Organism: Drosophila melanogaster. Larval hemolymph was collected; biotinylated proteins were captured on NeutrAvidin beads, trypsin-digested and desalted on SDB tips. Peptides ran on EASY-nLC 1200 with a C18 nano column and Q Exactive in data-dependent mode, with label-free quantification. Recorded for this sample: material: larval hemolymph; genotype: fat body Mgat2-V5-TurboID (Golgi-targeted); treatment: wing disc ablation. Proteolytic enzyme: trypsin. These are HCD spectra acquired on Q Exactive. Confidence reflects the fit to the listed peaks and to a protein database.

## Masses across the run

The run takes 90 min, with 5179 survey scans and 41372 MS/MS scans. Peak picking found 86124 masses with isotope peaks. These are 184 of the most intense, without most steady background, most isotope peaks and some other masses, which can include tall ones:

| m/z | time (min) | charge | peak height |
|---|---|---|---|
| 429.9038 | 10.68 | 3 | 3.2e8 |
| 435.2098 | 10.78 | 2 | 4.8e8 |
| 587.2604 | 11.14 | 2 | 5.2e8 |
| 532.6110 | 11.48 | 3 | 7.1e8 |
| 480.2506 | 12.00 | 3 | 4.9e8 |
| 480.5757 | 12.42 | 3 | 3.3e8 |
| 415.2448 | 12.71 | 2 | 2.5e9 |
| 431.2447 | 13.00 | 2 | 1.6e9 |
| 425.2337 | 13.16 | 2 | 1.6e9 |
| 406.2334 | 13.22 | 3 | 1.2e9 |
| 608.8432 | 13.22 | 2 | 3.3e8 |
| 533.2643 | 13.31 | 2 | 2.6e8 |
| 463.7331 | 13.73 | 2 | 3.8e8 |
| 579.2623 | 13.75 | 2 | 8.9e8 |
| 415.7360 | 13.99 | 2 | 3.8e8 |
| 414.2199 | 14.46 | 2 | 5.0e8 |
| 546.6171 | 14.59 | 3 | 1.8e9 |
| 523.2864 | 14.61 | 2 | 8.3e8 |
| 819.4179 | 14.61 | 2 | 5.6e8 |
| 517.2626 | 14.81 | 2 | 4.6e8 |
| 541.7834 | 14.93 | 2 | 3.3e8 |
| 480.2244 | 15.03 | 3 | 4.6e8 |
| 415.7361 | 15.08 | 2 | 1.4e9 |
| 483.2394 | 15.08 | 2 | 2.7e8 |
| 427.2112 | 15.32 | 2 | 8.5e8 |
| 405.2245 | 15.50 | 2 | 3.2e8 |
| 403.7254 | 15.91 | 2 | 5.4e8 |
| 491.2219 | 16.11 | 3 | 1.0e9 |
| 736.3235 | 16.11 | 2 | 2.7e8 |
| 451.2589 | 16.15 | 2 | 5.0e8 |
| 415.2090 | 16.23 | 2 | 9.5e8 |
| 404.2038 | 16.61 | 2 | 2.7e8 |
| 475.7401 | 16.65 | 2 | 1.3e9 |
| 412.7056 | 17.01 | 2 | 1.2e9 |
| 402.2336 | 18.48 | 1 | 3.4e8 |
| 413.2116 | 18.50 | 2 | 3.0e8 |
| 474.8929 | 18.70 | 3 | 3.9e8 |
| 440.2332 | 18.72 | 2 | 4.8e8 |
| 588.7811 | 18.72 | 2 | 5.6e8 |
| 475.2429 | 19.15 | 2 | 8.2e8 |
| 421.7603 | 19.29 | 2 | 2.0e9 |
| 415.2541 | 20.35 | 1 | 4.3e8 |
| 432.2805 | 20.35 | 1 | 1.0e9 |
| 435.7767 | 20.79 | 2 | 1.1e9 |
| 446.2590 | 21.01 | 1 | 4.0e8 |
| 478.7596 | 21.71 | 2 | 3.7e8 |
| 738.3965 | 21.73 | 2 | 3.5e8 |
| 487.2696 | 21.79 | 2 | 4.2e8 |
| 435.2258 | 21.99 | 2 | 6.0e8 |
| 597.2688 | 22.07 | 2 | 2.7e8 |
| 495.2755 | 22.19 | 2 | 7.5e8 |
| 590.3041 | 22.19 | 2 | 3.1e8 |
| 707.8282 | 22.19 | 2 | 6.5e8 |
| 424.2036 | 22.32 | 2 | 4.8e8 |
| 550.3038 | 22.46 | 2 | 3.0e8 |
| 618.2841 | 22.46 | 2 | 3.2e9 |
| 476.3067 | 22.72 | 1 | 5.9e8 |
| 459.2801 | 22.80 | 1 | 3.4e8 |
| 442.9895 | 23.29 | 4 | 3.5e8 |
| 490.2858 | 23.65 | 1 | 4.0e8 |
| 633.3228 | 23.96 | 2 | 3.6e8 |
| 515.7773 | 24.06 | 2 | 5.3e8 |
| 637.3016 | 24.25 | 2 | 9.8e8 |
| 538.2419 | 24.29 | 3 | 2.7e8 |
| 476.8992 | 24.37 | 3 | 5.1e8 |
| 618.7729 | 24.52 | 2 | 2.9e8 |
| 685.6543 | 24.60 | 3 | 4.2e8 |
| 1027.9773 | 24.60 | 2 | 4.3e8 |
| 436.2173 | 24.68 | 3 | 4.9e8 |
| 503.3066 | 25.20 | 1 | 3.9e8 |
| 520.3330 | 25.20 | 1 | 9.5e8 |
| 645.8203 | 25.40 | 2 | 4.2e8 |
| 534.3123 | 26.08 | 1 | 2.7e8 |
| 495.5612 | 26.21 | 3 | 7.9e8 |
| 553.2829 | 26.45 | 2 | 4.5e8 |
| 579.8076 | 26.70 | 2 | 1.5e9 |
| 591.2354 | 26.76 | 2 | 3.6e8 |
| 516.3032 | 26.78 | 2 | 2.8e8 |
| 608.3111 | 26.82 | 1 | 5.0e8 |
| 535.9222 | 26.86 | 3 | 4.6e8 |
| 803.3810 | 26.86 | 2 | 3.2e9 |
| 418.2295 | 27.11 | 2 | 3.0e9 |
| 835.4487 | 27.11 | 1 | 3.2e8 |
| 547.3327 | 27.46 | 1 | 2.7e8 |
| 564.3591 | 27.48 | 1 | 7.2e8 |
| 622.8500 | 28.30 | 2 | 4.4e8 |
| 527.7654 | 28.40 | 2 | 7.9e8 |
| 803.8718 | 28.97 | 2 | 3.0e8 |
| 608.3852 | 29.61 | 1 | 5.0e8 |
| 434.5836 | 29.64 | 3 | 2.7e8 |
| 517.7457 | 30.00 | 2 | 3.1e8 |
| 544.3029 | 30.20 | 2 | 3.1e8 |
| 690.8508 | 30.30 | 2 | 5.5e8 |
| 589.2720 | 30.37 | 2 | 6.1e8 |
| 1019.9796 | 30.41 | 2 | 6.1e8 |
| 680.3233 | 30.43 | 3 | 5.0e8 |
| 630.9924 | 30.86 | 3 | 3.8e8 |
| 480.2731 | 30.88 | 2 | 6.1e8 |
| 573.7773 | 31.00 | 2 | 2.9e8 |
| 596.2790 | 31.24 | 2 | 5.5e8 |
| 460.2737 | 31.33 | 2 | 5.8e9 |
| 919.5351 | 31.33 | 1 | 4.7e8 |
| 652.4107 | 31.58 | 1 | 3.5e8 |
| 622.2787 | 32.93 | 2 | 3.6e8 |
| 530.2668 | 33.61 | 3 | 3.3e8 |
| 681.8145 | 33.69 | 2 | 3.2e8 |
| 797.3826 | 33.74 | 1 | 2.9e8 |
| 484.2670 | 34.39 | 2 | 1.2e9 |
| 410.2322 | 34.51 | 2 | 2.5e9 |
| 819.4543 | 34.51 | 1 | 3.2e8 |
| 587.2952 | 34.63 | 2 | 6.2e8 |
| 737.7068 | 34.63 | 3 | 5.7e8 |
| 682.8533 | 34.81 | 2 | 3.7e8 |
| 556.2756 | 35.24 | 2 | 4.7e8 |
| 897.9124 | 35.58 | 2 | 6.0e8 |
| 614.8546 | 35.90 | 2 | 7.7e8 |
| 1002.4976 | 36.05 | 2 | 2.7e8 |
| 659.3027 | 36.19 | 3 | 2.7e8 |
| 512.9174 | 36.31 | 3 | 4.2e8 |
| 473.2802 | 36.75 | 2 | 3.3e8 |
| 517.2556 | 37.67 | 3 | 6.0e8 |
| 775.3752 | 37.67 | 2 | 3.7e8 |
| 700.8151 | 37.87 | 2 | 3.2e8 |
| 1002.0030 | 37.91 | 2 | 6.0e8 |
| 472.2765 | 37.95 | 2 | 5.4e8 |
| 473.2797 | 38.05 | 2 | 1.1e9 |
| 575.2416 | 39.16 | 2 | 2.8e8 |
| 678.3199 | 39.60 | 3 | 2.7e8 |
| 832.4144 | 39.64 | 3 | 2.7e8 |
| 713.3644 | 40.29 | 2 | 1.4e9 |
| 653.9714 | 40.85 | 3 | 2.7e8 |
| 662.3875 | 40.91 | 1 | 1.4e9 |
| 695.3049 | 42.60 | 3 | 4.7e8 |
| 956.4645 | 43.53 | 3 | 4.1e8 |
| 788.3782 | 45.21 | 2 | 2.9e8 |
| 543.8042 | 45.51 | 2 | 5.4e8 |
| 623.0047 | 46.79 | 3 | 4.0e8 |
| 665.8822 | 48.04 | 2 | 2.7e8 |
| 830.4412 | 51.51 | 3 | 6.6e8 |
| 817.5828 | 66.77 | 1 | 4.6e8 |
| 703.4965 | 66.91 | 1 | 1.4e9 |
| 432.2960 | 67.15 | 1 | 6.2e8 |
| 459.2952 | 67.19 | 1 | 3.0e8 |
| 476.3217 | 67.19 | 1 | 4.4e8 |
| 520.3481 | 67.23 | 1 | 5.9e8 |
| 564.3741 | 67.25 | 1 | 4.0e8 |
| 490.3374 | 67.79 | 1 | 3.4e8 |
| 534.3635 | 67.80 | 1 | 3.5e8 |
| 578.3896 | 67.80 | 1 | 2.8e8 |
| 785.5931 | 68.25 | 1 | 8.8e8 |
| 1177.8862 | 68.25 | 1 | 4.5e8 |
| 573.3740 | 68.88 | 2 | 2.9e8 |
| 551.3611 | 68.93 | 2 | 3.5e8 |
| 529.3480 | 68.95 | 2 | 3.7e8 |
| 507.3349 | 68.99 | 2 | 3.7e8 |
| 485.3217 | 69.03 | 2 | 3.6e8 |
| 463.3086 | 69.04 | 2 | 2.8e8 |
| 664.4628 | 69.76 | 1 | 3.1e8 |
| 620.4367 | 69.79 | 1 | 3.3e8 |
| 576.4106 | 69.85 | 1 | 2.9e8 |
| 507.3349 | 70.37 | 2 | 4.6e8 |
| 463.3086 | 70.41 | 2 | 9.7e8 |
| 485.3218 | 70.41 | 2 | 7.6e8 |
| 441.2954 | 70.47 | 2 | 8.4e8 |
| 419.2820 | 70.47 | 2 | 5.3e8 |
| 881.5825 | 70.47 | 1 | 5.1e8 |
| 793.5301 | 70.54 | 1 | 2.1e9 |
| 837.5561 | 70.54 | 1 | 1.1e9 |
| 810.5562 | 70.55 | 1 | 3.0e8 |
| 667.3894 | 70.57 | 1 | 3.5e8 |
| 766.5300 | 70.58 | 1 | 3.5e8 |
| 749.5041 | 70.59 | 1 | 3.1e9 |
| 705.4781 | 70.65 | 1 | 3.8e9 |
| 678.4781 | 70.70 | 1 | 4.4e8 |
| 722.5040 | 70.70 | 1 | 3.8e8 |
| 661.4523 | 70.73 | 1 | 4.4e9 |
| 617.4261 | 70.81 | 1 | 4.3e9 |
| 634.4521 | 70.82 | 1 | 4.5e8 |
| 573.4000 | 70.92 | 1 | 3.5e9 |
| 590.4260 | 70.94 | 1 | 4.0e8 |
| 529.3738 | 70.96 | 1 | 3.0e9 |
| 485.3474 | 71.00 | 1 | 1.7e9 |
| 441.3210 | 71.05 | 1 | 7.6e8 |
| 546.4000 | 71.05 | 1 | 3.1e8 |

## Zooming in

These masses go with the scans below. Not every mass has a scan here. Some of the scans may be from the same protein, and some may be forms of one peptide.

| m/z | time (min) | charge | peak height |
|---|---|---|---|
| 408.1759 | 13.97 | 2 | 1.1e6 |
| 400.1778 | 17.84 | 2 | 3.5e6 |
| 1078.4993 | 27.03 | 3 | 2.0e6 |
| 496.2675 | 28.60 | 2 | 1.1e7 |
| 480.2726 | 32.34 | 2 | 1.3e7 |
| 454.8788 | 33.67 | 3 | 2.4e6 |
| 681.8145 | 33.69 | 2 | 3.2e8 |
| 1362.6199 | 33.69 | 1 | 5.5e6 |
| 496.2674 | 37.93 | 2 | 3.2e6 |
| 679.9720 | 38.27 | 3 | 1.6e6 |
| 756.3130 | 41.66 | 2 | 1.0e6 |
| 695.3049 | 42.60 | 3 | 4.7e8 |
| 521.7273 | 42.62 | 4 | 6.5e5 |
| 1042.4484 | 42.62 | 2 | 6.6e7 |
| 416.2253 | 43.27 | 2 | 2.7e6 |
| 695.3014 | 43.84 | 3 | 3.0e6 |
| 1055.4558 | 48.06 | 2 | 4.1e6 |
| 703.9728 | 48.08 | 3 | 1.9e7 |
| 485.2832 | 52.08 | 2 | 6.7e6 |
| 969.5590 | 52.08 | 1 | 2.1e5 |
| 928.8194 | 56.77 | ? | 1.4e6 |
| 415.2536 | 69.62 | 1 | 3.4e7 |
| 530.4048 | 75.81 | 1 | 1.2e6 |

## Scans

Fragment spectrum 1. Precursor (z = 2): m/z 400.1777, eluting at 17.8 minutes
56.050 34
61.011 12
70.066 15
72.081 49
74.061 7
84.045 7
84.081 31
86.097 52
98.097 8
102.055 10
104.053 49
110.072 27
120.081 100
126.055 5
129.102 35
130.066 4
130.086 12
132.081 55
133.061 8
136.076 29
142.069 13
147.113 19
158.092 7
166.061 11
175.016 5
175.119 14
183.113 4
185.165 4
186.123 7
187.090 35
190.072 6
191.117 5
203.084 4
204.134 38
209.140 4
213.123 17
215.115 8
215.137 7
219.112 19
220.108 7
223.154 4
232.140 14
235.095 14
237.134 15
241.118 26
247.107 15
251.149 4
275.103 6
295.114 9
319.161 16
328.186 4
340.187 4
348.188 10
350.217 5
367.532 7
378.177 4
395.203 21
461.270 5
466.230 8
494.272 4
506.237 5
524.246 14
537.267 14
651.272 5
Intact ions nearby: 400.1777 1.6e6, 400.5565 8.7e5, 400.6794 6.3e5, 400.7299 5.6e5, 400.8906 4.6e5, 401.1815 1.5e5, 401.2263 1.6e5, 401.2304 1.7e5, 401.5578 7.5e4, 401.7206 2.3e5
Call: MMAFDGK, 0.90
Peak annotations: [(147.113, "y1 +K"), (204.134, "y2 +G"), (319.161, "y3 +D"), (466.230, "y4 +F"), (537.267, "y5 +A"), (129.102, "y1-H2O"), (130.086, "y1-NH3"), (186.123, "y2-H2O"), (235.095, "a2"), (84.081, "immonium K-NH3"), (104.053, "immonium M"), (120.081, "immonium F")]

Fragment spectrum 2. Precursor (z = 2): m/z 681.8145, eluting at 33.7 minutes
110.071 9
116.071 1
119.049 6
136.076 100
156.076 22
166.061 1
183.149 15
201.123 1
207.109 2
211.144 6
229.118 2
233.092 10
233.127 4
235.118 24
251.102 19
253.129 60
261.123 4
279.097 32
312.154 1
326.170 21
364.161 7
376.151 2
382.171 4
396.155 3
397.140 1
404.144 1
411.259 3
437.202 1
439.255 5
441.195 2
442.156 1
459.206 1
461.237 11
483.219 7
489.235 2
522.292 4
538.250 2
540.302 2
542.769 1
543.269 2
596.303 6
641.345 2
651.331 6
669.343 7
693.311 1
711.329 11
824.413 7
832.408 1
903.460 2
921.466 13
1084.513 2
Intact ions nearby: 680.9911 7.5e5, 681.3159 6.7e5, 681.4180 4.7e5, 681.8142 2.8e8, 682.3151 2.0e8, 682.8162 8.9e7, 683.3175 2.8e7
Call: YDYPLDLTEPH, 0.99
Peak annotations: [(156.076, "y1 +H"), (253.129, "y2 +P"), (382.171, "y3 +E"), (483.219, "y4 +T"), (596.303, "y5 +L"), (711.329, "y6 +D"), (824.413, "y7 +L"), (921.466, "y8 +P"), (461.237, "y8++"), (542.769, "y9++ +Y"), (279.097, "b2 +YD"), (442.156, "b3 +Y"), (235.118, "y2-H2O"), (364.161, "y3-H2O"), (903.460, "y8-H2O"), (251.102, "a2"), (183.149, "PL-CO internal"), (201.123, "LD-CO internal"), (211.144, "PL internal"), (229.118, "LD internal"), (233.127, "YP-CO internal"), (261.123, "YP internal"), (326.170, "PLD internal"), (376.151, "DYP internal"), (439.255, "PLDL internal"), (459.206, "DLTE internal"), (489.235, "DYPL internal"), (540.302, "PLDLT internal"), (669.343, "PLDLTE internal"), (110.071, "immonium H"), (136.076, "immonium Y"), (543.269, "y9++ isotope")]

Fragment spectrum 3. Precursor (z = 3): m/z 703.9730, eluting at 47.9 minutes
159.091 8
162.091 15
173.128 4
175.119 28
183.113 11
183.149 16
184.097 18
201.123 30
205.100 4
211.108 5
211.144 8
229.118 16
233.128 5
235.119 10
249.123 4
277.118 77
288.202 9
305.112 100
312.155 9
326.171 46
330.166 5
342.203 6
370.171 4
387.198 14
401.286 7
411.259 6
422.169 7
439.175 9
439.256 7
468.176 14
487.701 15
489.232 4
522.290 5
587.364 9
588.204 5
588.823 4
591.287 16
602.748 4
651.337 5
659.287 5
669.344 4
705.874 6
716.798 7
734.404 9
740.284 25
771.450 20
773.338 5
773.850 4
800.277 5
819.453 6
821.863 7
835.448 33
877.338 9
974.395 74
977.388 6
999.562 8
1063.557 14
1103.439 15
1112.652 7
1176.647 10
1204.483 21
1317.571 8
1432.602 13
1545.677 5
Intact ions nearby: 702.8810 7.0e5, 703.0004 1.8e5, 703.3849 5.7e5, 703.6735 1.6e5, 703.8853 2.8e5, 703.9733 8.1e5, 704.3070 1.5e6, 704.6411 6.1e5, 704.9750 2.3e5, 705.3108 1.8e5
Call: [+26.0157]-YDYPLDLTEPHC[+45.9877]GFPDR, 0.40
Peak annotations: [(175.119, "y1 +R"), (387.198, "y3 +PD"), (591.287, "y5 +GF"), (740.284, "y6 +C[+45.9877]"), (877.338, "y7 +H"), (439.175, "y7++"), (974.395, "y8 +P"), (487.701, "y8++"), (1103.439, "y9 +E"), (1204.483, "y10 +T"), (602.748, "y10++"), (1317.571, "y11 +L"), (659.287, "y11++"), (1432.602, "y12 +D"), (716.798, "y12++"), (1545.677, "y13 +L"), (773.338, "y13++"), (821.863, "y14++ +P"), (305.112, "b2 +[+26.0157]-YD"), (468.176, "b3 +Y"), (370.171, "y3-NH3"), (162.091, "a1"), (277.118, "a2"), (183.149, "PL-CO internal"), (201.123, "LD-CO internal"), (211.144, "PL internal"), (229.118, "LD internal"), (235.119, "PH internal"), (312.155, "DLT-H2O internal"), (326.171, "PLD internal"), (330.166, "DLT internal"), (342.203, "LDL internal"), (439.256, "PLDL internal"), (489.232, "DYPL internal"), (588.204, "PHC[+45.9877]GF internal"), (669.344, "PLDLTE internal")]

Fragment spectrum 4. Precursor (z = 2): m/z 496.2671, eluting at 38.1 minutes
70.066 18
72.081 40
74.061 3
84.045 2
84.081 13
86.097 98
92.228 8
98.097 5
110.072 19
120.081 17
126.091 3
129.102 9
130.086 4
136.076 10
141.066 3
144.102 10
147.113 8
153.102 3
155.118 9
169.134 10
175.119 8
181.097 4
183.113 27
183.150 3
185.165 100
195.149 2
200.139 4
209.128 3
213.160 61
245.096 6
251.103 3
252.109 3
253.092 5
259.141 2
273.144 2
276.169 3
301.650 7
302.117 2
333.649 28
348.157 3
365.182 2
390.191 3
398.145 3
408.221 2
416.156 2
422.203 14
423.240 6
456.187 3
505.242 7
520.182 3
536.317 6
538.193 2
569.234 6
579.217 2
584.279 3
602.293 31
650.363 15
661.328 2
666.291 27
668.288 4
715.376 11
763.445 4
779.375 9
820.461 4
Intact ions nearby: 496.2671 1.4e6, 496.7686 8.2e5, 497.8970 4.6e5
Call: LVLPM(+15.99)GW(+31.99)K, 0.90
Peak annotations: [(147.113, "y1 +K"), (365.182, "y2 +W(+31.99)"), (422.203, "y3 +G"), (569.234, "y4 +M(+15.99)"), (666.291, "y5 +P"), (333.649, "y5++"), (779.375, "y6 +L"), (390.191, "y6++"), (213.160, "b2 +LV"), (129.102, "y1-H2O"), (130.086, "y1-NH3"), (348.157, "y2-NH3"), (505.242, "y4-CH4SO"), (602.293, "y5-CH4SO"), (301.650, "y5-CH4SO++"), (715.376, "y6-CH4SO"), (195.149, "b2-H2O"), (185.165, "a2"), (245.096, "PM(+15.99) internal"), (302.117, "PM(+15.99)G internal"), (520.182, "PM(+15.99)GW(+31.99) internal"), (70.066, "immonium P"), (72.081, "immonium V"), (84.081, "immonium K-NH3"), (86.097, "immonium L/I")]

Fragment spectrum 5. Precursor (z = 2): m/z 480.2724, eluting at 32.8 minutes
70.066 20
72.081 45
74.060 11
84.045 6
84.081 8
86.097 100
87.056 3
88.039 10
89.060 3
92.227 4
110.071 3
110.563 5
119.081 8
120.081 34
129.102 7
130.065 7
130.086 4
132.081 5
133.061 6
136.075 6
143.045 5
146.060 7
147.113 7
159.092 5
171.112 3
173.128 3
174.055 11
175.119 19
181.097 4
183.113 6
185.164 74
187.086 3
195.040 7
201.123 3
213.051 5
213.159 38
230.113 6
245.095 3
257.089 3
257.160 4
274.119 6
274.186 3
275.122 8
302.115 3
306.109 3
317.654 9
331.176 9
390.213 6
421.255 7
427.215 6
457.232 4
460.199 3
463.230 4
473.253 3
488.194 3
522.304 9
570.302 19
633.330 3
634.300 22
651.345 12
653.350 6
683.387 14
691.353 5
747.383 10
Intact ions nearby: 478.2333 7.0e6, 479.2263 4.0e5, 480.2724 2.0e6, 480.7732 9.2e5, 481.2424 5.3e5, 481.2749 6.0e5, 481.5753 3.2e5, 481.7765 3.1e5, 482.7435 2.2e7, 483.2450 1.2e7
Compared with scan 4, the neutral mass is about 31.99 Da lighter. The peaks in common include that scan's b2 and y1. Moved by the same mass, divided by the ion's charge: scan 4's y3 to 390.213, y5 to 634.300, y5++ to 317.654, y6 to 747.383.
Call: LVLPM(+15.99)GWK, 0.98
Peak annotations: [(147.113, "y1 +K"), (390.213, "y3 +GW"), (634.300, "y5 +PM(+15.99)"), (317.654, "y5++"), (747.383, "y6 +L"), (213.159, "b2 +LV"), (129.102, "y1-H2O"), (130.086, "y1-NH3"), (570.302, "y5-CH4SO"), (683.387, "y6-CH4SO"), (185.164, "a2"), (245.095, "PM(+15.99) internal"), (302.115, "PM(+15.99)G internal"), (488.194, "PM(+15.99)GW internal"), (70.066, "immonium P"), (72.081, "immonium V"), (84.081, "immonium K-NH3"), (86.097, "immonium L/I"), (159.092, "immonium W")]

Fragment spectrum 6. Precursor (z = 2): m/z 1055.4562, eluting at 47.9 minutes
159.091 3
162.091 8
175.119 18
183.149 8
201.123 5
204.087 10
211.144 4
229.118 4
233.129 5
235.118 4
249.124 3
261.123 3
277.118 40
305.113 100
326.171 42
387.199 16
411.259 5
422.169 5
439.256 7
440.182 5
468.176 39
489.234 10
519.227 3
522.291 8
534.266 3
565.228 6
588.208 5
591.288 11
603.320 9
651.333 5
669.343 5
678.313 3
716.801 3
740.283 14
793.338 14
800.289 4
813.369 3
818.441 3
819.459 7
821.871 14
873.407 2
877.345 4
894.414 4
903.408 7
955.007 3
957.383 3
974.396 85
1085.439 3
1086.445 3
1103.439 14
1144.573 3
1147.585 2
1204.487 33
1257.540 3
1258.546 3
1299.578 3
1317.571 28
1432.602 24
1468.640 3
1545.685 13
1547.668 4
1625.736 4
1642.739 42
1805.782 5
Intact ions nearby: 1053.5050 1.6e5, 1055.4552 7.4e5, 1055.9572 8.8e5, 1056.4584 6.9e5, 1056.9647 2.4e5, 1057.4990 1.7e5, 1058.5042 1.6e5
Call: [+26.0157]-YDYPLDLTEPHC[+45.9877]GFPDR, 0.40
Peak annotations: [(175.119, "y1 +R"), (387.199, "y3 +PD"), (534.266, "y4 +F"), (591.288, "y5 +G"), (740.283, "y6 +C[+45.9877]"), (877.345, "y7 +H"), (974.396, "y8 +P"), (1103.439, "y9 +E"), (1204.487, "y10 +T"), (1317.571, "y11 +L"), (1432.602, "y12 +D"), (716.801, "y12++"), (1545.685, "y13 +L"), (1642.739, "y14 +P"), (821.871, "y14++"), (1805.782, "y15 +Y"), (903.408, "y15++"), (305.113, "b2 +[+26.0157]-YD"), (468.176, "b3 +Y"), (565.228, "b4 +P"), (678.313, "b5 +L"), (793.338, "b6 +D"), (162.091, "a1"), (277.118, "a2"), (440.182, "a3"), (183.149, "PL-CO internal"), (201.123, "LD-CO internal"), (211.144, "PL internal"), (229.118, "LD internal"), (233.129, "YP-CO internal"), (235.118, "PH internal"), (261.123, "YP internal"), (326.171, "PLD internal"), (439.256, "PLDL internal"), (489.234, "DYPL internal"), (588.208, "PHC[+45.9877]GF internal"), (669.343, "PLDLTE internal")]

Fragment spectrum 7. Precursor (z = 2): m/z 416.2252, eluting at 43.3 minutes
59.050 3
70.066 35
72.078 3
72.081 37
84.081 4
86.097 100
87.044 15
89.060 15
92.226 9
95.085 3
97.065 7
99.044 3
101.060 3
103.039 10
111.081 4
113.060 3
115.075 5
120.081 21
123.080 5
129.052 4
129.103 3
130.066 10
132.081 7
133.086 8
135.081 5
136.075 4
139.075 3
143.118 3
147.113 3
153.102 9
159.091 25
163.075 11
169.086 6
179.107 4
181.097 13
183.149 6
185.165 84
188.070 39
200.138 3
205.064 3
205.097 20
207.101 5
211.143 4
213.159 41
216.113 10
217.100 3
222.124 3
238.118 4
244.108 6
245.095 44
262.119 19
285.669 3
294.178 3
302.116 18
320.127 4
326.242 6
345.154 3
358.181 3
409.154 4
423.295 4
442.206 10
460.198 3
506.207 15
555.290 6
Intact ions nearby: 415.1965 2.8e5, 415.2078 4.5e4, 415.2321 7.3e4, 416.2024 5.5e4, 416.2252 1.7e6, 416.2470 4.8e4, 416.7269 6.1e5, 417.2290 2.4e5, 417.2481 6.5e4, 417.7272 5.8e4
Against scan 5, this peptide measures about 128.09 Da lighter. Recurring here: that scan's b2. Shifted by that mass: scan 5's y3 to 262.119 (y2 here), y5 to 506.207 (y4 here).
Call: LVLPM(+15.99)GW, 0.98
Peak annotations: [(205.097, "y1 +W"), (262.119, "y2 +G"), (409.154, "y3 +M(+15.99)"), (506.207, "y4 +P"), (213.159, "b2 +LV"), (326.242, "b3 +L"), (423.295, "b4 +P"), (244.108, "y2-H2O"), (345.154, "y3-CH4SO"), (442.206, "y4-CH4SO"), (555.290, "y5-CH4SO"), (185.165, "a2"), (183.149, "LP-CO internal"), (205.064, "M(+15.99)G internal"), (211.143, "LP internal"), (217.100, "PM(+15.99)-CO internal"), (245.095, "PM(+15.99) internal"), (302.116, "PM(+15.99)G internal"), (358.181, "LPM(+15.99) internal"), (70.066, "immonium P"), (72.081, "immonium V"), (86.097, "immonium L/I"), (159.091, "immonium W")]

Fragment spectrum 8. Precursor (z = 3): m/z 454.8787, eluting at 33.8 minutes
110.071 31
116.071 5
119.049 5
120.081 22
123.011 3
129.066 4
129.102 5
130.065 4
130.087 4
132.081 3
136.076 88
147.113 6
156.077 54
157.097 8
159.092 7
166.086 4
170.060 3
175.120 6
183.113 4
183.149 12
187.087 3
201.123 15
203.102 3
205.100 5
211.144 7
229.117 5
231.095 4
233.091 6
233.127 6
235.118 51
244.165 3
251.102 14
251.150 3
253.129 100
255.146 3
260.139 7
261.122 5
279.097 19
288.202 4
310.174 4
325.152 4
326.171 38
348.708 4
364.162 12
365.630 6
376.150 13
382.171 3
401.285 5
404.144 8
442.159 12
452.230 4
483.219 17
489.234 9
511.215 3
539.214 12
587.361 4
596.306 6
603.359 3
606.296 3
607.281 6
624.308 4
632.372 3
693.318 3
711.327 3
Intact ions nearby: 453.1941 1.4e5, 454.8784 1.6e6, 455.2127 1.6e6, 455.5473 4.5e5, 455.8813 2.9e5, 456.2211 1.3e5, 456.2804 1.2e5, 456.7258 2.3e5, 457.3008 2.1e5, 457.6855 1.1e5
Same neutral mass as scan 2, at another charge and at about the same time. Recurring here: that scan's b2, b3, y1, y2, y3, y4, y5 and y6.
Call: YDYPLDLTEPH, 0.99
Peak annotations: [(156.077, "y1 +H"), (253.129, "y2 +P"), (382.171, "y3 +E"), (483.219, "y4 +T"), (596.306, "y5 +L"), (711.327, "y6 +D"), (279.097, "b2 +YD"), (442.159, "b3 +Y"), (539.214, "b4 +P"), (235.118, "y2-H2O"), (364.162, "y3-H2O"), (693.318, "y6-H2O"), (452.230, "y8-H2O++"), (251.102, "a2"), (511.215, "a4"), (183.149, "PL-CO internal"), (201.123, "LD-CO internal"), (203.102, "TE-CO internal"), (211.144, "PL internal"), (229.117, "LD internal"), (231.095, "TE internal"), (233.127, "YP-CO internal"), (261.122, "YP internal"), (326.171, "PLD internal"), (376.150, "DYP internal"), (489.234, "DYPL internal"), (110.071, "immonium H"), (136.076, "immonium Y")]

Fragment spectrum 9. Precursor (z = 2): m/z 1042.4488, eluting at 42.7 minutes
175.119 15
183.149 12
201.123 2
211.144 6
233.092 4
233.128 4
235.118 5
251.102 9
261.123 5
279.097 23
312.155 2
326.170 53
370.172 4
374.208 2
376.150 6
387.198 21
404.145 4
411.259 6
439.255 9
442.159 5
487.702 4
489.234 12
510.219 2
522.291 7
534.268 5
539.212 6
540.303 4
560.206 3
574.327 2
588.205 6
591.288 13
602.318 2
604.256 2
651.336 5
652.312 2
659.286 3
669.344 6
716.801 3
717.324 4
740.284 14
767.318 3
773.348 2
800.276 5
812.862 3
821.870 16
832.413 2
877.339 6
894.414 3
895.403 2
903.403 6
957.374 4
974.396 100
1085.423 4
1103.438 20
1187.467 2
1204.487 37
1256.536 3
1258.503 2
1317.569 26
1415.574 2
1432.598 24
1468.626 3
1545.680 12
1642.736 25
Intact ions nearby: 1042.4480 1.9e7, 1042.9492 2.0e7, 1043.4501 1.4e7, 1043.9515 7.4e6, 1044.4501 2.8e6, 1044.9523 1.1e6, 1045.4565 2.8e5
Compared with scan 2, this peptide measures about 721.27 Da heavier. The peaks in common include that scan's b2 and b3. Shifted by that mass: scan 2's y1 to 877.339 (y7 here), y2 to 974.396 (y8 here), y3 to 1103.438 (y9 here), y4 to 1204.487 (y10 here), y5 to 1317.569 (y11 here).
Call: YDYPLDLTEPHC[+45.9877]GFPDR, 0.90
Peak annotations: [(175.119, "y1 +R"), (387.198, "y3 +PD"), (534.268, "y4 +F"), (591.288, "y5 +G"), (740.284, "y6 +C[+45.9877]"), (877.339, "y7 +H"), (974.396, "y8 +P"), (487.702, "y8++"), (1103.438, "y9 +E"), (1204.487, "y10 +T"), (1317.569, "y11 +L"), (659.286, "y11++"), (1432.598, "y12 +D"), (716.801, "y12++"), (1545.680, "y13 +L"), (773.348, "y13++"), (1642.736, "y14 +P"), (821.870, "y14++"), (903.403, "y15++ +Y"), (279.097, "b2 +YD"), (442.159, "b3 +Y"), (539.212, "b4 +P"), (767.318, "b6 +LD"), (370.172, "y3-NH3"), (957.374, "y8-NH3"), (1085.423, "y9-H2O"), (1187.467, "y10-NH3"), (1415.574, "y12-NH3"), (812.862, "y14-H2O++"), (251.102, "a2"), (183.149, "PL-CO internal"), (211.144, "PL internal"), (233.128, "YP-CO internal"), (235.118, "PH internal"), (261.123, "YP internal"), (326.170, "PLD internal"), (374.208, "YPL internal"), (376.150, "DYP internal"), (439.255, "PLDL internal"), (489.234, "DYPL internal"), (540.303, "PLDLT internal"), (588.205, "PHC[+45.9877]GF internal"), (669.344, "PLDLTE internal")]

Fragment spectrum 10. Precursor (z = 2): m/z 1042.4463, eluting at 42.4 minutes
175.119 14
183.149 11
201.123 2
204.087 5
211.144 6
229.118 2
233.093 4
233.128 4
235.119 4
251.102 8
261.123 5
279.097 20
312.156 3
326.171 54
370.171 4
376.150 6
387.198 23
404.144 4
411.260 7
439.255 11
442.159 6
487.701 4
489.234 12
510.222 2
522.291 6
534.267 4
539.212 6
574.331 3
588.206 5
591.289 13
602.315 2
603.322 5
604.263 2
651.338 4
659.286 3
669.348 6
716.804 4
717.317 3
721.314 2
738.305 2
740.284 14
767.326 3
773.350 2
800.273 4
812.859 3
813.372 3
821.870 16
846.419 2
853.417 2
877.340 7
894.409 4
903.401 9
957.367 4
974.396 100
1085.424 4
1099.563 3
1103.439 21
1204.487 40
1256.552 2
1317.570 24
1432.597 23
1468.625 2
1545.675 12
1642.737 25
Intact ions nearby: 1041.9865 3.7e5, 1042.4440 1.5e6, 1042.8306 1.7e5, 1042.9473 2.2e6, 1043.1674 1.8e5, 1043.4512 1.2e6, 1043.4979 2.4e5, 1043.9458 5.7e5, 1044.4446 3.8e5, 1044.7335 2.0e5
The same precursor as scan 9 and at about the same time. Recurring here: that scan's y11++, y12, y12++, y13, y13++, y14, y14++ and y15++.
Call: YDYPLDLTEPHC[+45.9877]GFPDR, 0.90
Peak annotations: [(175.119, "y1 +R"), (387.198, "y3 +PD"), (534.267, "y4 +F"), (591.289, "y5 +G"), (740.284, "y6 +C[+45.9877]"), (877.340, "y7 +H"), (974.396, "y8 +P"), (487.701, "y8++"), (1103.439, "y9 +E"), (1204.487, "y10 +T"), (1317.570, "y11 +L"), (659.286, "y11++"), (1432.597, "y12 +D"), (716.804, "y12++"), (1545.675, "y13 +L"), (773.350, "y13++"), (1642.737, "y14 +P"), (821.870, "y14++"), (903.401, "y15++ +Y"), (279.097, "b2 +YD"), (442.159, "b3 +Y"), (539.212, "b4 +P"), (767.326, "b6 +LD"), (370.171, "y3-NH3"), (957.367, "y8-NH3"), (1085.424, "y9-H2O"), (812.859, "y14-H2O++"), (738.305, "b12-H2O++"), (251.102, "a2"), (183.149, "PL-CO internal"), (201.123, "LD-CO internal"), (211.144, "PL internal"), (229.118, "LD internal"), (233.128, "YP-CO internal"), (235.119, "PH internal"), (261.123, "YP internal"), (326.171, "PLD internal"), (376.150, "DYP internal"), (439.255, "PLDL internal"), (489.234, "DYPL internal"), (588.206, "PHC[+45.9877]GF internal"), (669.348, "PLDLTE internal")]

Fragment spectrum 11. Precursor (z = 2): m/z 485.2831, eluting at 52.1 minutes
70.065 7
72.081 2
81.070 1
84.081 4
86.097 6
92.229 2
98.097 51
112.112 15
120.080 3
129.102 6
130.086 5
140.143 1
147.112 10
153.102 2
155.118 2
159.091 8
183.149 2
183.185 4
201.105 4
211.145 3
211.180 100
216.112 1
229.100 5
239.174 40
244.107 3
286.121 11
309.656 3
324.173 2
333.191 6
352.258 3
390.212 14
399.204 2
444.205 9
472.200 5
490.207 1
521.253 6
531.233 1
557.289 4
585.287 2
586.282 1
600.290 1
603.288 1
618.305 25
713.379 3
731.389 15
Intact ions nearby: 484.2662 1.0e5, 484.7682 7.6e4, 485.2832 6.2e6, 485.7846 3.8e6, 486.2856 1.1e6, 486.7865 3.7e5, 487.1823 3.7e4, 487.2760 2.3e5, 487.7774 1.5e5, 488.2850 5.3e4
Call: (+26.02)-LVLPMGWK, 0.85
Peak annotations: [(147.112, "y1 +K"), (333.191, "y2 +W"), (390.212, "y3 +G"), (521.253, "y4 +M"), (618.305, "y5 +P"), (309.656, "y5++"), (731.389, "y6 +L"), (239.174, "b2 +(+26.02)-LV"), (352.258, "b3 +L"), (129.102, "y1-H2O"), (130.086, "y1-NH3"), (112.112, "a1"), (211.180, "a2"), (183.149, "LP-CO internal"), (201.105, "PM-CO internal"), (211.145, "LP internal"), (216.112, "GW-CO internal"), (229.100, "PM internal"), (244.107, "GW internal"), (286.121, "PMG internal"), (399.204, "LPMG internal"), (472.200, "PMGW internal"), (70.065, "immonium P"), (72.081, "immonium V"), (84.081, "immonium K-NH3"), (86.097, "immonium L/I"), (159.091, "immonium W")]

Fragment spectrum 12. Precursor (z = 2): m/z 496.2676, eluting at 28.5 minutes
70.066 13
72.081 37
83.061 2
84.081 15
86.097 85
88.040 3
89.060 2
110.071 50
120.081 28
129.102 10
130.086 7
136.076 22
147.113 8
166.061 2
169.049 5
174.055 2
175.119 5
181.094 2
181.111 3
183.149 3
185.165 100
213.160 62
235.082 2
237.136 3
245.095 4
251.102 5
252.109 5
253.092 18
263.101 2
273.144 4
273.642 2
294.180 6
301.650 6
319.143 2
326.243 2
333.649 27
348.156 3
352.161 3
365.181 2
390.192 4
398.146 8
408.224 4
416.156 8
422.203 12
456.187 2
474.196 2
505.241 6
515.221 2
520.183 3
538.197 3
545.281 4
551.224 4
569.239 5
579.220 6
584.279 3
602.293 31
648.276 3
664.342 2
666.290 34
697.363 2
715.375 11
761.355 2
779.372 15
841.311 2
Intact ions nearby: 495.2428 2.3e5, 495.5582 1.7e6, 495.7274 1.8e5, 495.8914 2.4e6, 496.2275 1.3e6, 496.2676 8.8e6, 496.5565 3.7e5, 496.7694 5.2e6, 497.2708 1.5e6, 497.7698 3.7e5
Same precursor as scan 4, but 10 min earlier. The peaks in common include that scan's y1, y2, y3, y4, y5, y5++, y6 and y6++.
Call: LVLPM(+15.99)GW(+31.99)K, 0.90
Peak annotations: [(147.113, "y1 +K"), (365.181, "y2 +W(+31.99)"), (422.203, "y3 +G"), (569.239, "y4 +M(+15.99)"), (666.290, "y5 +P"), (333.649, "y5++"), (779.372, "y6 +L"), (390.192, "y6++"), (213.160, "b2 +LV"), (326.243, "b3 +L"), (129.102, "y1-H2O"), (130.086, "y1-NH3"), (348.156, "y2-NH3"), (505.241, "y4-CH4SO"), (551.224, "y4-H2O"), (602.293, "y5-CH4SO"), (301.650, "y5-CH4SO++"), (715.375, "y6-CH4SO"), (185.165, "a2"), (245.095, "PM(+15.99) internal"), (520.183, "PM(+15.99)GW(+31.99) internal"), (70.066, "immonium P"), (72.081, "immonium V"), (84.081, "immonium K-NH3"), (86.097, "immonium L/I")]

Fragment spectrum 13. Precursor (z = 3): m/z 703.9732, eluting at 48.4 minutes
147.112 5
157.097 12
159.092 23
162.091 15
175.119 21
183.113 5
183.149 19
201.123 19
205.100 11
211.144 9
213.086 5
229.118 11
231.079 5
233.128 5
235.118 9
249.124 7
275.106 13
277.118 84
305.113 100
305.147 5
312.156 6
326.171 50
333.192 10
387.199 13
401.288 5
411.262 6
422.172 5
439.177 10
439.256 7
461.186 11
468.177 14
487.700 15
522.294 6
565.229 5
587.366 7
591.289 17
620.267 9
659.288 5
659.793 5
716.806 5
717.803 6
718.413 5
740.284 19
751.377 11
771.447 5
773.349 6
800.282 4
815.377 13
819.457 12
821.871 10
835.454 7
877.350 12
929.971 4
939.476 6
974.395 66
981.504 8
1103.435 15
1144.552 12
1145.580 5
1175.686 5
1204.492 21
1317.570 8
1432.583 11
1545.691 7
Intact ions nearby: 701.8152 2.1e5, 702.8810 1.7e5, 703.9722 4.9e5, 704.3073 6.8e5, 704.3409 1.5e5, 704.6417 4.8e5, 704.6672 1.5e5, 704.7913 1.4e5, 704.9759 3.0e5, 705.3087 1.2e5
Call: [+26.0157]-YDYPLDLTEPHC[+45.9877]GFPDR, 0.40
Peak annotations: [(175.119, "y1 +R"), (387.199, "y3 +PD"), (591.289, "y5 +GF"), (740.284, "y6 +C[+45.9877]"), (877.350, "y7 +H"), (439.177, "y7++"), (974.395, "y8 +P"), (487.700, "y8++"), (1103.435, "y9 +E"), (1204.492, "y10 +T"), (1317.570, "y11 +L"), (659.288, "y11++"), (1432.583, "y12 +D"), (716.806, "y12++"), (1545.691, "y13 +L"), (773.349, "y13++"), (821.871, "y14++ +P"), (305.113, "b2 +[+26.0157]-YD"), (468.177, "b3 +Y"), (565.229, "b4 +P"), (162.091, "a1"), (277.118, "a2"), (183.149, "PL-CO internal"), (201.123, "LD-CO internal"), (211.144, "PL internal"), (213.086, "PD internal"), (229.118, "LD internal"), (235.118, "PH internal"), (326.171, "PLD internal"), (439.256, "PLDL internal"), (659.793, "y11++ isotope")]

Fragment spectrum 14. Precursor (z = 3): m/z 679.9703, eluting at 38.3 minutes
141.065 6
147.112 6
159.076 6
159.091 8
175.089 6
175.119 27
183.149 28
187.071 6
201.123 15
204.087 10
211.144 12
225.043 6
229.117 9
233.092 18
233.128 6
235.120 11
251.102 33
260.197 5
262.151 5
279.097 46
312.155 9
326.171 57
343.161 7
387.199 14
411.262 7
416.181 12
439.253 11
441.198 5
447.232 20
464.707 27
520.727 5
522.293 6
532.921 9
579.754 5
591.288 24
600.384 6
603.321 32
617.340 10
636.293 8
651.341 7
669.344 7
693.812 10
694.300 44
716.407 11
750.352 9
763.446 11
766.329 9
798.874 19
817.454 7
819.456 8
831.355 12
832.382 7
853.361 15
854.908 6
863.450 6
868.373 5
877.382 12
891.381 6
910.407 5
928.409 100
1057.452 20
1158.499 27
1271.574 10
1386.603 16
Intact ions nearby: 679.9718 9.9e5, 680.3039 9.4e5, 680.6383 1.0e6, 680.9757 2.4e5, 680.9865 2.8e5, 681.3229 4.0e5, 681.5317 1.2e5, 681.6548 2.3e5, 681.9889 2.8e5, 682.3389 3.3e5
Relative to scan 10, this peptide measures about 45.99 Da lighter. Shared peaks include scan 10's b2, y1, y3 and y5. Shifted by that mass, divided by the ion's charge: that scan's y6 to 694.300, y7 to 831.355, y8 to 928.409, y8++ to 464.707, y9 to 1057.452.
Call: YDYPLDLTEPHCGFPDR, 0.90
Peak annotations: [(175.119, "y1 +R"), (387.199, "y3 +PD"), (591.288, "y5 +GF"), (694.300, "y6 +C"), (831.355, "y7 +H"), (416.181, "y7++"), (928.409, "y8 +P"), (464.707, "y8++"), (1057.452, "y9 +E"), (1158.499, "y10 +T"), (579.754, "y10++"), (1271.574, "y11 +L"), (636.293, "y11++"), (1386.603, "y12 +D"), (693.812, "y12++"), (750.352, "y13++ +L"), (798.874, "y14++ +P"), (532.921, "y14+++"), (279.097, "b2 +YD"), (910.407, "y8-H2O"), (251.102, "a2"), (183.149, "PL-CO internal"), (201.123, "LD-CO internal"), (211.144, "PL internal"), (229.117, "LD internal"), (235.120, "PH internal"), (326.171, "PLD internal"), (439.253, "PLDL internal"), (669.344, "PLDLTE internal")]

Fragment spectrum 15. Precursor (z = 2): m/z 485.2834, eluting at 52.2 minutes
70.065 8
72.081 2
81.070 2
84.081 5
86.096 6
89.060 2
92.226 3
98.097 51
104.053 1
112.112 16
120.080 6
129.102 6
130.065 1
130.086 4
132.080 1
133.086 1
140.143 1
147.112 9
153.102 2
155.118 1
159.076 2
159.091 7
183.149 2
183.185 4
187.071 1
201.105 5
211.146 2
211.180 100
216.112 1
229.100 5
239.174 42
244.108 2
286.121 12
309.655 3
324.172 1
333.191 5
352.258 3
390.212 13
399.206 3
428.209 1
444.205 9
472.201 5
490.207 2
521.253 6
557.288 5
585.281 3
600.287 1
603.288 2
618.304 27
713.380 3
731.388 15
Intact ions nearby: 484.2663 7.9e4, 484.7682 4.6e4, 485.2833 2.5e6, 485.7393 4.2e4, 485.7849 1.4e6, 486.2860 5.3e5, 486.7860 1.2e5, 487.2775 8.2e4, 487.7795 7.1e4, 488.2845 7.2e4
The same precursor as scan 11 and at about the same time. Recurring here: scan 11's b3, y1, y2, y3, y4, y5, y5++ and y6.
Call: (+26.02)-LVLPMGWK, 0.85
Peak annotations: [(147.112, "y1 +K"), (333.191, "y2 +W"), (390.212, "y3 +G"), (521.253, "y4 +M"), (618.304, "y5 +P"), (309.655, "y5++"), (731.388, "y6 +L"), (239.174, "b2 +(+26.02)-LV"), (352.258, "b3 +L"), (129.102, "y1-H2O"), (130.086, "y1-NH3"), (112.112, "a1"), (211.180, "a2"), (183.149, "LP-CO internal"), (201.105, "PM-CO internal"), (211.146, "LP internal"), (216.112, "GW-CO internal"), (229.100, "PM internal"), (244.108, "GW internal"), (286.121, "PMG internal"), (399.206, "LPMG internal"), (472.201, "PMGW internal"), (70.065, "immonium P"), (72.081, "immonium V"), (84.081, "immonium K-NH3"), (86.096, "immonium L/I"), (104.053, "immonium M"), (159.091, "immonium W")]

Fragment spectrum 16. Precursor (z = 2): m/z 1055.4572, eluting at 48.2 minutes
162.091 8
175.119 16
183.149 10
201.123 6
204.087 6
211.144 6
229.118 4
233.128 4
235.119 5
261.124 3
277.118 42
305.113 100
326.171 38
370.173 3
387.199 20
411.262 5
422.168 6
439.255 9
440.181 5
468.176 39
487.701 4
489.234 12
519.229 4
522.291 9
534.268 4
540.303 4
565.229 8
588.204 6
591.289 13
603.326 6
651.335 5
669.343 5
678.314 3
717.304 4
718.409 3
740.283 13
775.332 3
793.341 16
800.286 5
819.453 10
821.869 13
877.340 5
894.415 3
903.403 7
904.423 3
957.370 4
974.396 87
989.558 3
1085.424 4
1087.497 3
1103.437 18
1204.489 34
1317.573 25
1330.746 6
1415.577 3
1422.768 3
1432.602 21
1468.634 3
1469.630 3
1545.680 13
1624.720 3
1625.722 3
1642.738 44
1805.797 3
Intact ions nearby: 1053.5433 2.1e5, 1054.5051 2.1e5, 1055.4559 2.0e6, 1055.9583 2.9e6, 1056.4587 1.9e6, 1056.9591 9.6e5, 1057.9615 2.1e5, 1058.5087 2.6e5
Call: [+26.0157]-YDYPLDLTEPHC[+45.9877]GFPDR, 0.40
Peak annotations: [(175.119, "y1 +R"), (387.199, "y3 +PD"), (534.268, "y4 +F"), (591.289, "y5 +G"), (740.283, "y6 +C[+45.9877]"), (877.340, "y7 +H"), (974.396, "y8 +P"), (487.701, "y8++"), (1103.437, "y9 +E"), (1204.489, "y10 +T"), (1317.573, "y11 +L"), (1432.602, "y12 +D"), (1545.680, "y13 +L"), (1642.738, "y14 +P"), (821.869, "y14++"), (1805.797, "y15 +Y"), (903.403, "y15++"), (305.113, "b2 +[+26.0157]-YD"), (468.176, "b3 +Y"), (565.229, "b4 +P"), (678.314, "b5 +L"), (793.341, "b6 +D"), (370.173, "y3-NH3"), (957.370, "y8-NH3"), (1085.424, "y9-H2O"), (1415.577, "y12-NH3"), (1624.720, "y14-H2O"), (1625.722, "y14-NH3"), (775.332, "b6-H2O"), (162.091, "a1"), (277.118, "a2"), (440.181, "a3"), (183.149, "PL-CO internal"), (201.123, "LD-CO internal"), (211.144, "PL internal"), (229.118, "LD internal"), (233.128, "YP-CO internal"), (235.119, "PH internal"), (261.124, "YP internal"), (326.171, "PLD internal"), (439.255, "PLDL internal"), (489.234, "DYPL internal"), (540.303, "PLDLT internal"), (588.204, "PHC[+45.9877]GF internal"), (669.343, "PLDLTE internal")]

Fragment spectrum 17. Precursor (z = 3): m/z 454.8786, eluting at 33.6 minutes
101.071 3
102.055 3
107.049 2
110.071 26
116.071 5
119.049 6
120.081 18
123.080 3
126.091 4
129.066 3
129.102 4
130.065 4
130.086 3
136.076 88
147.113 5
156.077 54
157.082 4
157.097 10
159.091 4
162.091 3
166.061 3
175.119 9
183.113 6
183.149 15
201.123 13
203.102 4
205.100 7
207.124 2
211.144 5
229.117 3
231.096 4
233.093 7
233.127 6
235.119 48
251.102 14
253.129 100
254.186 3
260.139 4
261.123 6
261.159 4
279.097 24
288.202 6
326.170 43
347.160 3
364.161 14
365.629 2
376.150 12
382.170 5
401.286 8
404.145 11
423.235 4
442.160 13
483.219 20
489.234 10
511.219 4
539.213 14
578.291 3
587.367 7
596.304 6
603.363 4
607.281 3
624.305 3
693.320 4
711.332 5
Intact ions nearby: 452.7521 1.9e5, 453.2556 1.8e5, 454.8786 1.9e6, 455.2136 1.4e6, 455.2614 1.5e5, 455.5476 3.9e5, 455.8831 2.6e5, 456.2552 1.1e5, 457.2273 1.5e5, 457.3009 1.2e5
Same precursor as scan 8 and at about the same time. Recurring here: scan 8's b3, b4, y1, y2, y3, y4, y5 and y6.
Call: YDYPLDLTEPH, 0.99
Peak annotations: [(156.077, "y1 +H"), (253.129, "y2 +P"), (382.170, "y3 +E"), (483.219, "y4 +T"), (596.304, "y5 +L"), (711.332, "y6 +D"), (279.097, "b2 +YD"), (442.160, "b3 +Y"), (539.213, "b4 +P"), (235.119, "y2-H2O"), (364.161, "y3-H2O"), (578.291, "y5-H2O"), (693.320, "y6-H2O"), (347.160, "y6-H2O++"), (251.102, "a2"), (511.219, "a4"), (183.149, "PL-CO internal"), (201.123, "LD-CO internal"), (203.102, "TE-CO internal"), (211.144, "PL internal"), (229.117, "LD internal"), (231.096, "TE internal"), (233.127, "YP-CO internal"), (261.123, "YP internal"), (326.170, "PLD internal"), (376.150, "DYP internal"), (489.234, "DYPL internal"), (102.055, "immonium E"), (110.071, "immonium H"), (136.076, "immonium Y"), (157.082, "y1 isotope")]

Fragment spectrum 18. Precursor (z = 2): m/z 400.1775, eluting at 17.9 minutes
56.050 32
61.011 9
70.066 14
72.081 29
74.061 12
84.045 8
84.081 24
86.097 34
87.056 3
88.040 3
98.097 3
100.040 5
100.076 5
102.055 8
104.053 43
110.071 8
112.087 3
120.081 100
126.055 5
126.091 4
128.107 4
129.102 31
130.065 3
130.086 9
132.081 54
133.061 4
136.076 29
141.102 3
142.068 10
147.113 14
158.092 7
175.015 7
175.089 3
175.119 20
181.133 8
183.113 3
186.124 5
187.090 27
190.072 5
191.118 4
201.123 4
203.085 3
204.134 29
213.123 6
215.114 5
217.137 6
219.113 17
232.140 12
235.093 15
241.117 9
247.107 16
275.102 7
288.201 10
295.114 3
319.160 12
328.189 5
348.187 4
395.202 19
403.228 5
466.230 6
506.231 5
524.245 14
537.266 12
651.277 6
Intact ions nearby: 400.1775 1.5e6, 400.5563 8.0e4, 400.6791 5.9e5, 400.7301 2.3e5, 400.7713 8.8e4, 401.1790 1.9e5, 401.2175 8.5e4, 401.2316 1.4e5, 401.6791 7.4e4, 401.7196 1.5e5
The same precursor as scan 1 and at about the same time. Recurring here: that scan's y1, y2, y3, y4 and y5.
Call: MMAFDGK, 0.90
Peak annotations: [(147.113, "y1 +K"), (204.134, "y2 +G"), (319.160, "y3 +D"), (466.230, "y4 +F"), (537.266, "y5 +A"), (129.102, "y1-H2O"), (130.086, "y1-NH3"), (186.124, "y2-H2O"), (651.277, "y6-NH3"), (235.093, "a2"), (84.081, "immonium K-NH3"), (88.040, "immonium D"), (104.053, "immonium M"), (120.081, "immonium F")]

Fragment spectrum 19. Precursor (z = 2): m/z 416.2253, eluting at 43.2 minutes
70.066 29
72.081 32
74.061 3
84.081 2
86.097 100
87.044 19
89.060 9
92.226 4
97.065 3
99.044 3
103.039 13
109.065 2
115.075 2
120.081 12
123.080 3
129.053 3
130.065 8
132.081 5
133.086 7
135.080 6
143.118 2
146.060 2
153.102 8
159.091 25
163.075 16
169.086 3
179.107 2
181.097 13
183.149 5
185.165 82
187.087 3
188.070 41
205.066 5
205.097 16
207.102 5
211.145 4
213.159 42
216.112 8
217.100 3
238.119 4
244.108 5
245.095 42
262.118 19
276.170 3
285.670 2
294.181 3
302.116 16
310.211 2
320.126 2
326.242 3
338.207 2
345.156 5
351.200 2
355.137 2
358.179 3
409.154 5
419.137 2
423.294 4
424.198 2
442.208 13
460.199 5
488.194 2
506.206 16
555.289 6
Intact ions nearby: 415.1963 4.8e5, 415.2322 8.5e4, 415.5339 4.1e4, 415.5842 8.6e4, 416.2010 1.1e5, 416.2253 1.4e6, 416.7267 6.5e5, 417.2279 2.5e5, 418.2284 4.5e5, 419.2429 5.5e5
The same precursor as scan 7 and at about the same time. Shared peaks include that scan's b2, b3, b4, y1, y2, y3 and y4.
Call: LVLPM(+15.99)GW, 0.99
Peak annotations: [(205.097, "y1 +W"), (262.118, "y2 +G"), (409.154, "y3 +M(+15.99)"), (506.206, "y4 +P"), (213.159, "b2 +LV"), (326.242, "b3 +L"), (423.294, "b4 +P"), (187.087, "y1-H2O"), (244.108, "y2-H2O"), (345.156, "y3-CH4SO"), (442.208, "y4-CH4SO"), (488.194, "y4-H2O"), (555.289, "y5-CH4SO"), (185.165, "a2"), (183.149, "LP-CO internal"), (205.066, "M(+15.99)G internal"), (211.145, "LP internal"), (217.100, "PM(+15.99)-CO internal"), (245.095, "PM(+15.99) internal"), (302.116, "PM(+15.99)G internal"), (310.211, "VLP internal"), (358.179, "LPM(+15.99) internal"), (70.066, "immonium P"), (72.081, "immonium V"), (86.097, "immonium L/I"), (159.091, "immonium W")]

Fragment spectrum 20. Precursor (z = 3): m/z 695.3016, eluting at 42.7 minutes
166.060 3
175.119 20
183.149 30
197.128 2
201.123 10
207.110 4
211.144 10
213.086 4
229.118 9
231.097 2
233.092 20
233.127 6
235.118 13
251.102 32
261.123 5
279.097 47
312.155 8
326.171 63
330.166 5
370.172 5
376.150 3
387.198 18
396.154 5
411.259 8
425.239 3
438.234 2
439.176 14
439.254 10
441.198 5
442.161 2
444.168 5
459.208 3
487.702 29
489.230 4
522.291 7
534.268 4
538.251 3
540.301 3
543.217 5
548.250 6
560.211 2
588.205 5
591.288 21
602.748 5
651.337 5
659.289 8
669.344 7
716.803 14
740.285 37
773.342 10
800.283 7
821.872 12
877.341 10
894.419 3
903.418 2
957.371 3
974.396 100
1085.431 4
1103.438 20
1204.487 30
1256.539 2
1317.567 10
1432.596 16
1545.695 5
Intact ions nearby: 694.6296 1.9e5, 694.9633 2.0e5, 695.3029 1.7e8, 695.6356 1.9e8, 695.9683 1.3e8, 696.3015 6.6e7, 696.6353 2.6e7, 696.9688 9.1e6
Same neutral mass as scan 9, in a different charge state and at about the same time. The peaks in common include scan 9's y10, y11, y11++, y12, y12++, y13, y13++ and y14++.
Call: YDYPLDLTEPHC[+45.9877]GFPDR, 0.90
Peak annotations: [(175.119, "y1 +R"), (387.198, "y3 +PD"), (534.268, "y4 +F"), (591.288, "y5 +G"), (740.285, "y6 +C[+45.9877]"), (877.341, "y7 +H"), (439.176, "y7++"), (974.396, "y8 +P"), (487.702, "y8++"), (1103.438, "y9 +E"), (1204.487, "y10 +T"), (602.748, "y10++"), (1317.567, "y11 +L"), (659.289, "y11++"), (1432.596, "y12 +D"), (716.803, "y12++"), (1545.695, "y13 +L"), (773.342, "y13++"), (821.872, "y14++ +P"), (548.250, "y14+++"), (279.097, "b2 +YD"), (442.161, "b3 +Y"), (370.172, "y3-NH3"), (957.371, "y8-NH3"), (1085.431, "y9-H2O"), (543.217, "y9-H2O++"), (251.102, "a2"), (183.149, "PL-CO internal"), (201.123, "LD-CO internal"), (211.144, "PL internal"), (213.086, "PD internal"), (229.118, "LD internal"), (231.097, "TE internal"), (233.127, "YP-CO internal"), (235.118, "PH internal"), (261.123, "YP internal"), (312.155, "DLT-H2O internal"), (326.171, "PLD internal"), (330.166, "DLT internal"), (376.150, "DYP internal"), (439.254, "PLDL internal"), (459.208, "DLTE internal"), (540.301, "PLDLT internal"), (588.205, "PHC[+45.9877]GF internal"), (669.344, "PLDLTE internal")]

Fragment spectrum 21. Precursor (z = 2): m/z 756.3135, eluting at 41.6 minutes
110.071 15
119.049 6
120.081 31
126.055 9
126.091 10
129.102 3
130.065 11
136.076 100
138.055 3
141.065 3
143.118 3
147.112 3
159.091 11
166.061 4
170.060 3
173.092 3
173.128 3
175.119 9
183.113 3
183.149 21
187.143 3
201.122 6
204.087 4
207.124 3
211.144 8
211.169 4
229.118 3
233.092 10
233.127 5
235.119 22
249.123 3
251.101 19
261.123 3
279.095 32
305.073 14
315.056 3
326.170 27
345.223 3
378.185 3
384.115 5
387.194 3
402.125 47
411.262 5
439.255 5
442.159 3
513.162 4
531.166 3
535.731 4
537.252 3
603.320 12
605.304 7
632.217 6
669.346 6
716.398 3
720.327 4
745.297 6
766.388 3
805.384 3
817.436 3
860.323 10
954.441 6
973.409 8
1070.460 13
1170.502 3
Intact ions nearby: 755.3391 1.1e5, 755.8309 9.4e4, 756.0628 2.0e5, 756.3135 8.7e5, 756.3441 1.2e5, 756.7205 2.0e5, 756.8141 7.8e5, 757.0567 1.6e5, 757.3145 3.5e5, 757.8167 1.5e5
Compared with scan 10, the neutral mass is about 572.27 Da lighter. Shared peaks include that scan's b2 and b3. Moved by the same mass: that scan's y7 to 305.073 (y2 here), y8 to 402.125 (y3 here), y9 to 531.166 (y4 here), y10 to 632.217 (y5 here), y11 to 745.297 (y6 here).
Call: YDYPLDLTEPHC[+45.9877], 0.90
Peak annotations: [(305.073, "y2 +HC[+45.9877]"), (402.125, "y3 +P"), (531.166, "y4 +E"), (632.217, "y5 +T"), (745.297, "y6 +L"), (860.323, "y7 +D"), (973.409, "y8 +L"), (1070.460, "y9 +P"), (535.731, "y9++"), (279.095, "b2 +YD"), (442.159, "b3 +Y"), (384.115, "y3-H2O"), (513.162, "y4-H2O"), (251.101, "a2"), (183.149, "PL-CO internal"), (201.122, "LD-CO internal"), (207.124, "PH-CO internal"), (211.144, "PL internal"), (229.118, "LD internal"), (233.127, "YP-CO internal"), (235.119, "PH internal"), (261.123, "YP internal"), (326.170, "PLD internal"), (439.255, "PLDL internal"), (669.346, "PLDLTE internal"), (110.071, "immonium H"), (136.076, "immonium Y")]

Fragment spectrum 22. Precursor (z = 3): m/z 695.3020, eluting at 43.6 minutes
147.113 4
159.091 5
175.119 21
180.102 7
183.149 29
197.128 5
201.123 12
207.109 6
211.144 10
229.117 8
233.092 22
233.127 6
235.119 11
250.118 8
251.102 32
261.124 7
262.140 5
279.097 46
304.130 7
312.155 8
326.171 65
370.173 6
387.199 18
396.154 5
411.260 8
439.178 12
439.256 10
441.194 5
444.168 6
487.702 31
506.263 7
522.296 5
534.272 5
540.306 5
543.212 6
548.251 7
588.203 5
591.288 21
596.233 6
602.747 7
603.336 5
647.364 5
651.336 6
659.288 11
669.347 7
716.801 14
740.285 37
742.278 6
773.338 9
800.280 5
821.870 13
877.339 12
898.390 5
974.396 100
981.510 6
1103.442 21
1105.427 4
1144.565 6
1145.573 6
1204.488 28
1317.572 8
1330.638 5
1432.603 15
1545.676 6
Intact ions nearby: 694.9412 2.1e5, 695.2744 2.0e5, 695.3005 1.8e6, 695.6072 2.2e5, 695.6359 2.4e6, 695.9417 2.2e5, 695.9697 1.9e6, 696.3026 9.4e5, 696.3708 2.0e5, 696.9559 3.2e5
The same neutral mass as scan 9, in a different charge state. The peaks in common include scan 9's y10, y11, y11++, y12, y12++, y13, y13++ and y14++.
Call: YDYPLDLTEPHC[+45.9877]GFPDR, 0.90
Peak annotations: [(175.119, "y1 +R"), (387.199, "y3 +PD"), (534.272, "y4 +F"), (591.288, "y5 +G"), (740.285, "y6 +C[+45.9877]"), (877.339, "y7 +H"), (439.178, "y7++"), (974.396, "y8 +P"), (487.702, "y8++"), (1103.442, "y9 +E"), (1204.488, "y10 +T"), (602.747, "y10++"), (1317.572, "y11 +L"), (659.288, "y11++"), (1432.603, "y12 +D"), (716.801, "y12++"), (1545.676, "y13 +L"), (773.338, "y13++"), (821.870, "y14++ +P"), (548.251, "y14+++"), (279.097, "b2 +YD"), (370.173, "y3-NH3"), (251.102, "a2"), (183.149, "PL-CO internal"), (201.123, "LD-CO internal"), (211.144, "PL internal"), (229.117, "LD internal"), (233.127, "YP-CO internal"), (235.119, "PH internal"), (261.124, "YP internal"), (326.171, "PLD internal"), (439.256, "PLDL internal"), (540.306, "PLDLT internal"), (588.203, "PHC[+45.9877]GF internal"), (669.347, "PLDLTE internal")]

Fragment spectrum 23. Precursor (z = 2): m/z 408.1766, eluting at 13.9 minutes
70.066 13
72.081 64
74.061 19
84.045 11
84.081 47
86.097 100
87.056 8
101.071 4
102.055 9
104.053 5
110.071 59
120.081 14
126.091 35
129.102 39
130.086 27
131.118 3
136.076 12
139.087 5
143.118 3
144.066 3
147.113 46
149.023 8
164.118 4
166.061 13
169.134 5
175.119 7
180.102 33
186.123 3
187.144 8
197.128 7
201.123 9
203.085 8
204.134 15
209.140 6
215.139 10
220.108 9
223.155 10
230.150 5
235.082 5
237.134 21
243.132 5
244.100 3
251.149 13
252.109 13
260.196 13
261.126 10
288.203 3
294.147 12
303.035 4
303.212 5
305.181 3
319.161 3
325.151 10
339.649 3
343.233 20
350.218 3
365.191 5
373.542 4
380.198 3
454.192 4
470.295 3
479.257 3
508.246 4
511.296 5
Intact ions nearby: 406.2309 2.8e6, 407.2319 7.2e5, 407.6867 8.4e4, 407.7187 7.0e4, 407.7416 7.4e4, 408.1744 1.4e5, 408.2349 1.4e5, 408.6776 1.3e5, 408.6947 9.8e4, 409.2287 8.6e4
Call: no peptide assigned

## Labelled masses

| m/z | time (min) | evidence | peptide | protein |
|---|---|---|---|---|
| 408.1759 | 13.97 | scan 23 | not assigned | - |
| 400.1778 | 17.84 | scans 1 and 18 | MMAFDGK | Lsp1alpha (or a close relative) |
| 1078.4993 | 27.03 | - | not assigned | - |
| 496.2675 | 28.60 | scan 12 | LVLPM(+15.99)GW(+31.99)K | Lsp1alpha |
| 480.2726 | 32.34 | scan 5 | LVLPM(+15.99)GWK | Lsp1alpha |
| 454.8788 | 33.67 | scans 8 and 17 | YDYPLDLTEPH | Lsp1alpha |
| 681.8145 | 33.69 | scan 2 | YDYPLDLTEPH | Lsp1alpha |
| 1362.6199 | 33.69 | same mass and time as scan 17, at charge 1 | YDYPLDLTEPH | Lsp1alpha |
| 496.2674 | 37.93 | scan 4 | LVLPM(+15.99)GW(+31.99)K | Lsp1alpha |
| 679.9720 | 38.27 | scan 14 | YDYPLDLTEPHCGFPDR | Lsp1alpha |
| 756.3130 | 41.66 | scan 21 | YDYPLDLTEPHC[+45.9877] | Lsp1alpha |
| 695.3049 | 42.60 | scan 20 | YDYPLDLTEPHC[+45.9877]GFPDR | Lsp1alpha |
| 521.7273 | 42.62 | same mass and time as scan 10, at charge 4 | YDYPLDLTEPHC[+45.9877]GFPDR | Lsp1alpha |
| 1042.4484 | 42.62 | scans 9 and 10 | YDYPLDLTEPHC[+45.9877]GFPDR | Lsp1alpha |
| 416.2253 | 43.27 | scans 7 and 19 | LVLPM(+15.99)GW | Lsp1alpha (or a close relative) |
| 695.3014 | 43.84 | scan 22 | YDYPLDLTEPHC[+45.9877]GFPDR | Lsp1alpha |
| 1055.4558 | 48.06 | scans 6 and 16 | [+26.0157]-YDYPLDLTEPHC[+45.9877]GFPDR (only a guess) | Lsp1alpha, if the peptide is right |
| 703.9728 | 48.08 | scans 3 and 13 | [+26.0157]-YDYPLDLTEPHC[+45.9877]GFPDR (only a guess) | Lsp1alpha, if the peptide is right |
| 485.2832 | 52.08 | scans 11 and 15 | (+26.02)-LVLPMGWK | Lsp1alpha |
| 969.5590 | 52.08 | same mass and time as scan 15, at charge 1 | (+26.02)-LVLPMGWK | Lsp1alpha |
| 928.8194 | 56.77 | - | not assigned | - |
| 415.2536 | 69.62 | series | likely a PEG-type polymer or detergent, in a series with steps of C2H4O | - |
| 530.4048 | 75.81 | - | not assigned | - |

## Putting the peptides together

- Scans 1, 2, 4, 5, 7, 8, 9, 10, 11, 12, 14, 15, 17, 18, 19, 20, 21 and 22: 6 peptides of Larval serum protein 1 alpha chain (Lsp1alpha, P11995). These scans cover residues 679-710 of its 816 residues. 2 of the peptides could also come from a close relative. Scans 3, 6, 13 and 16 may belong here too.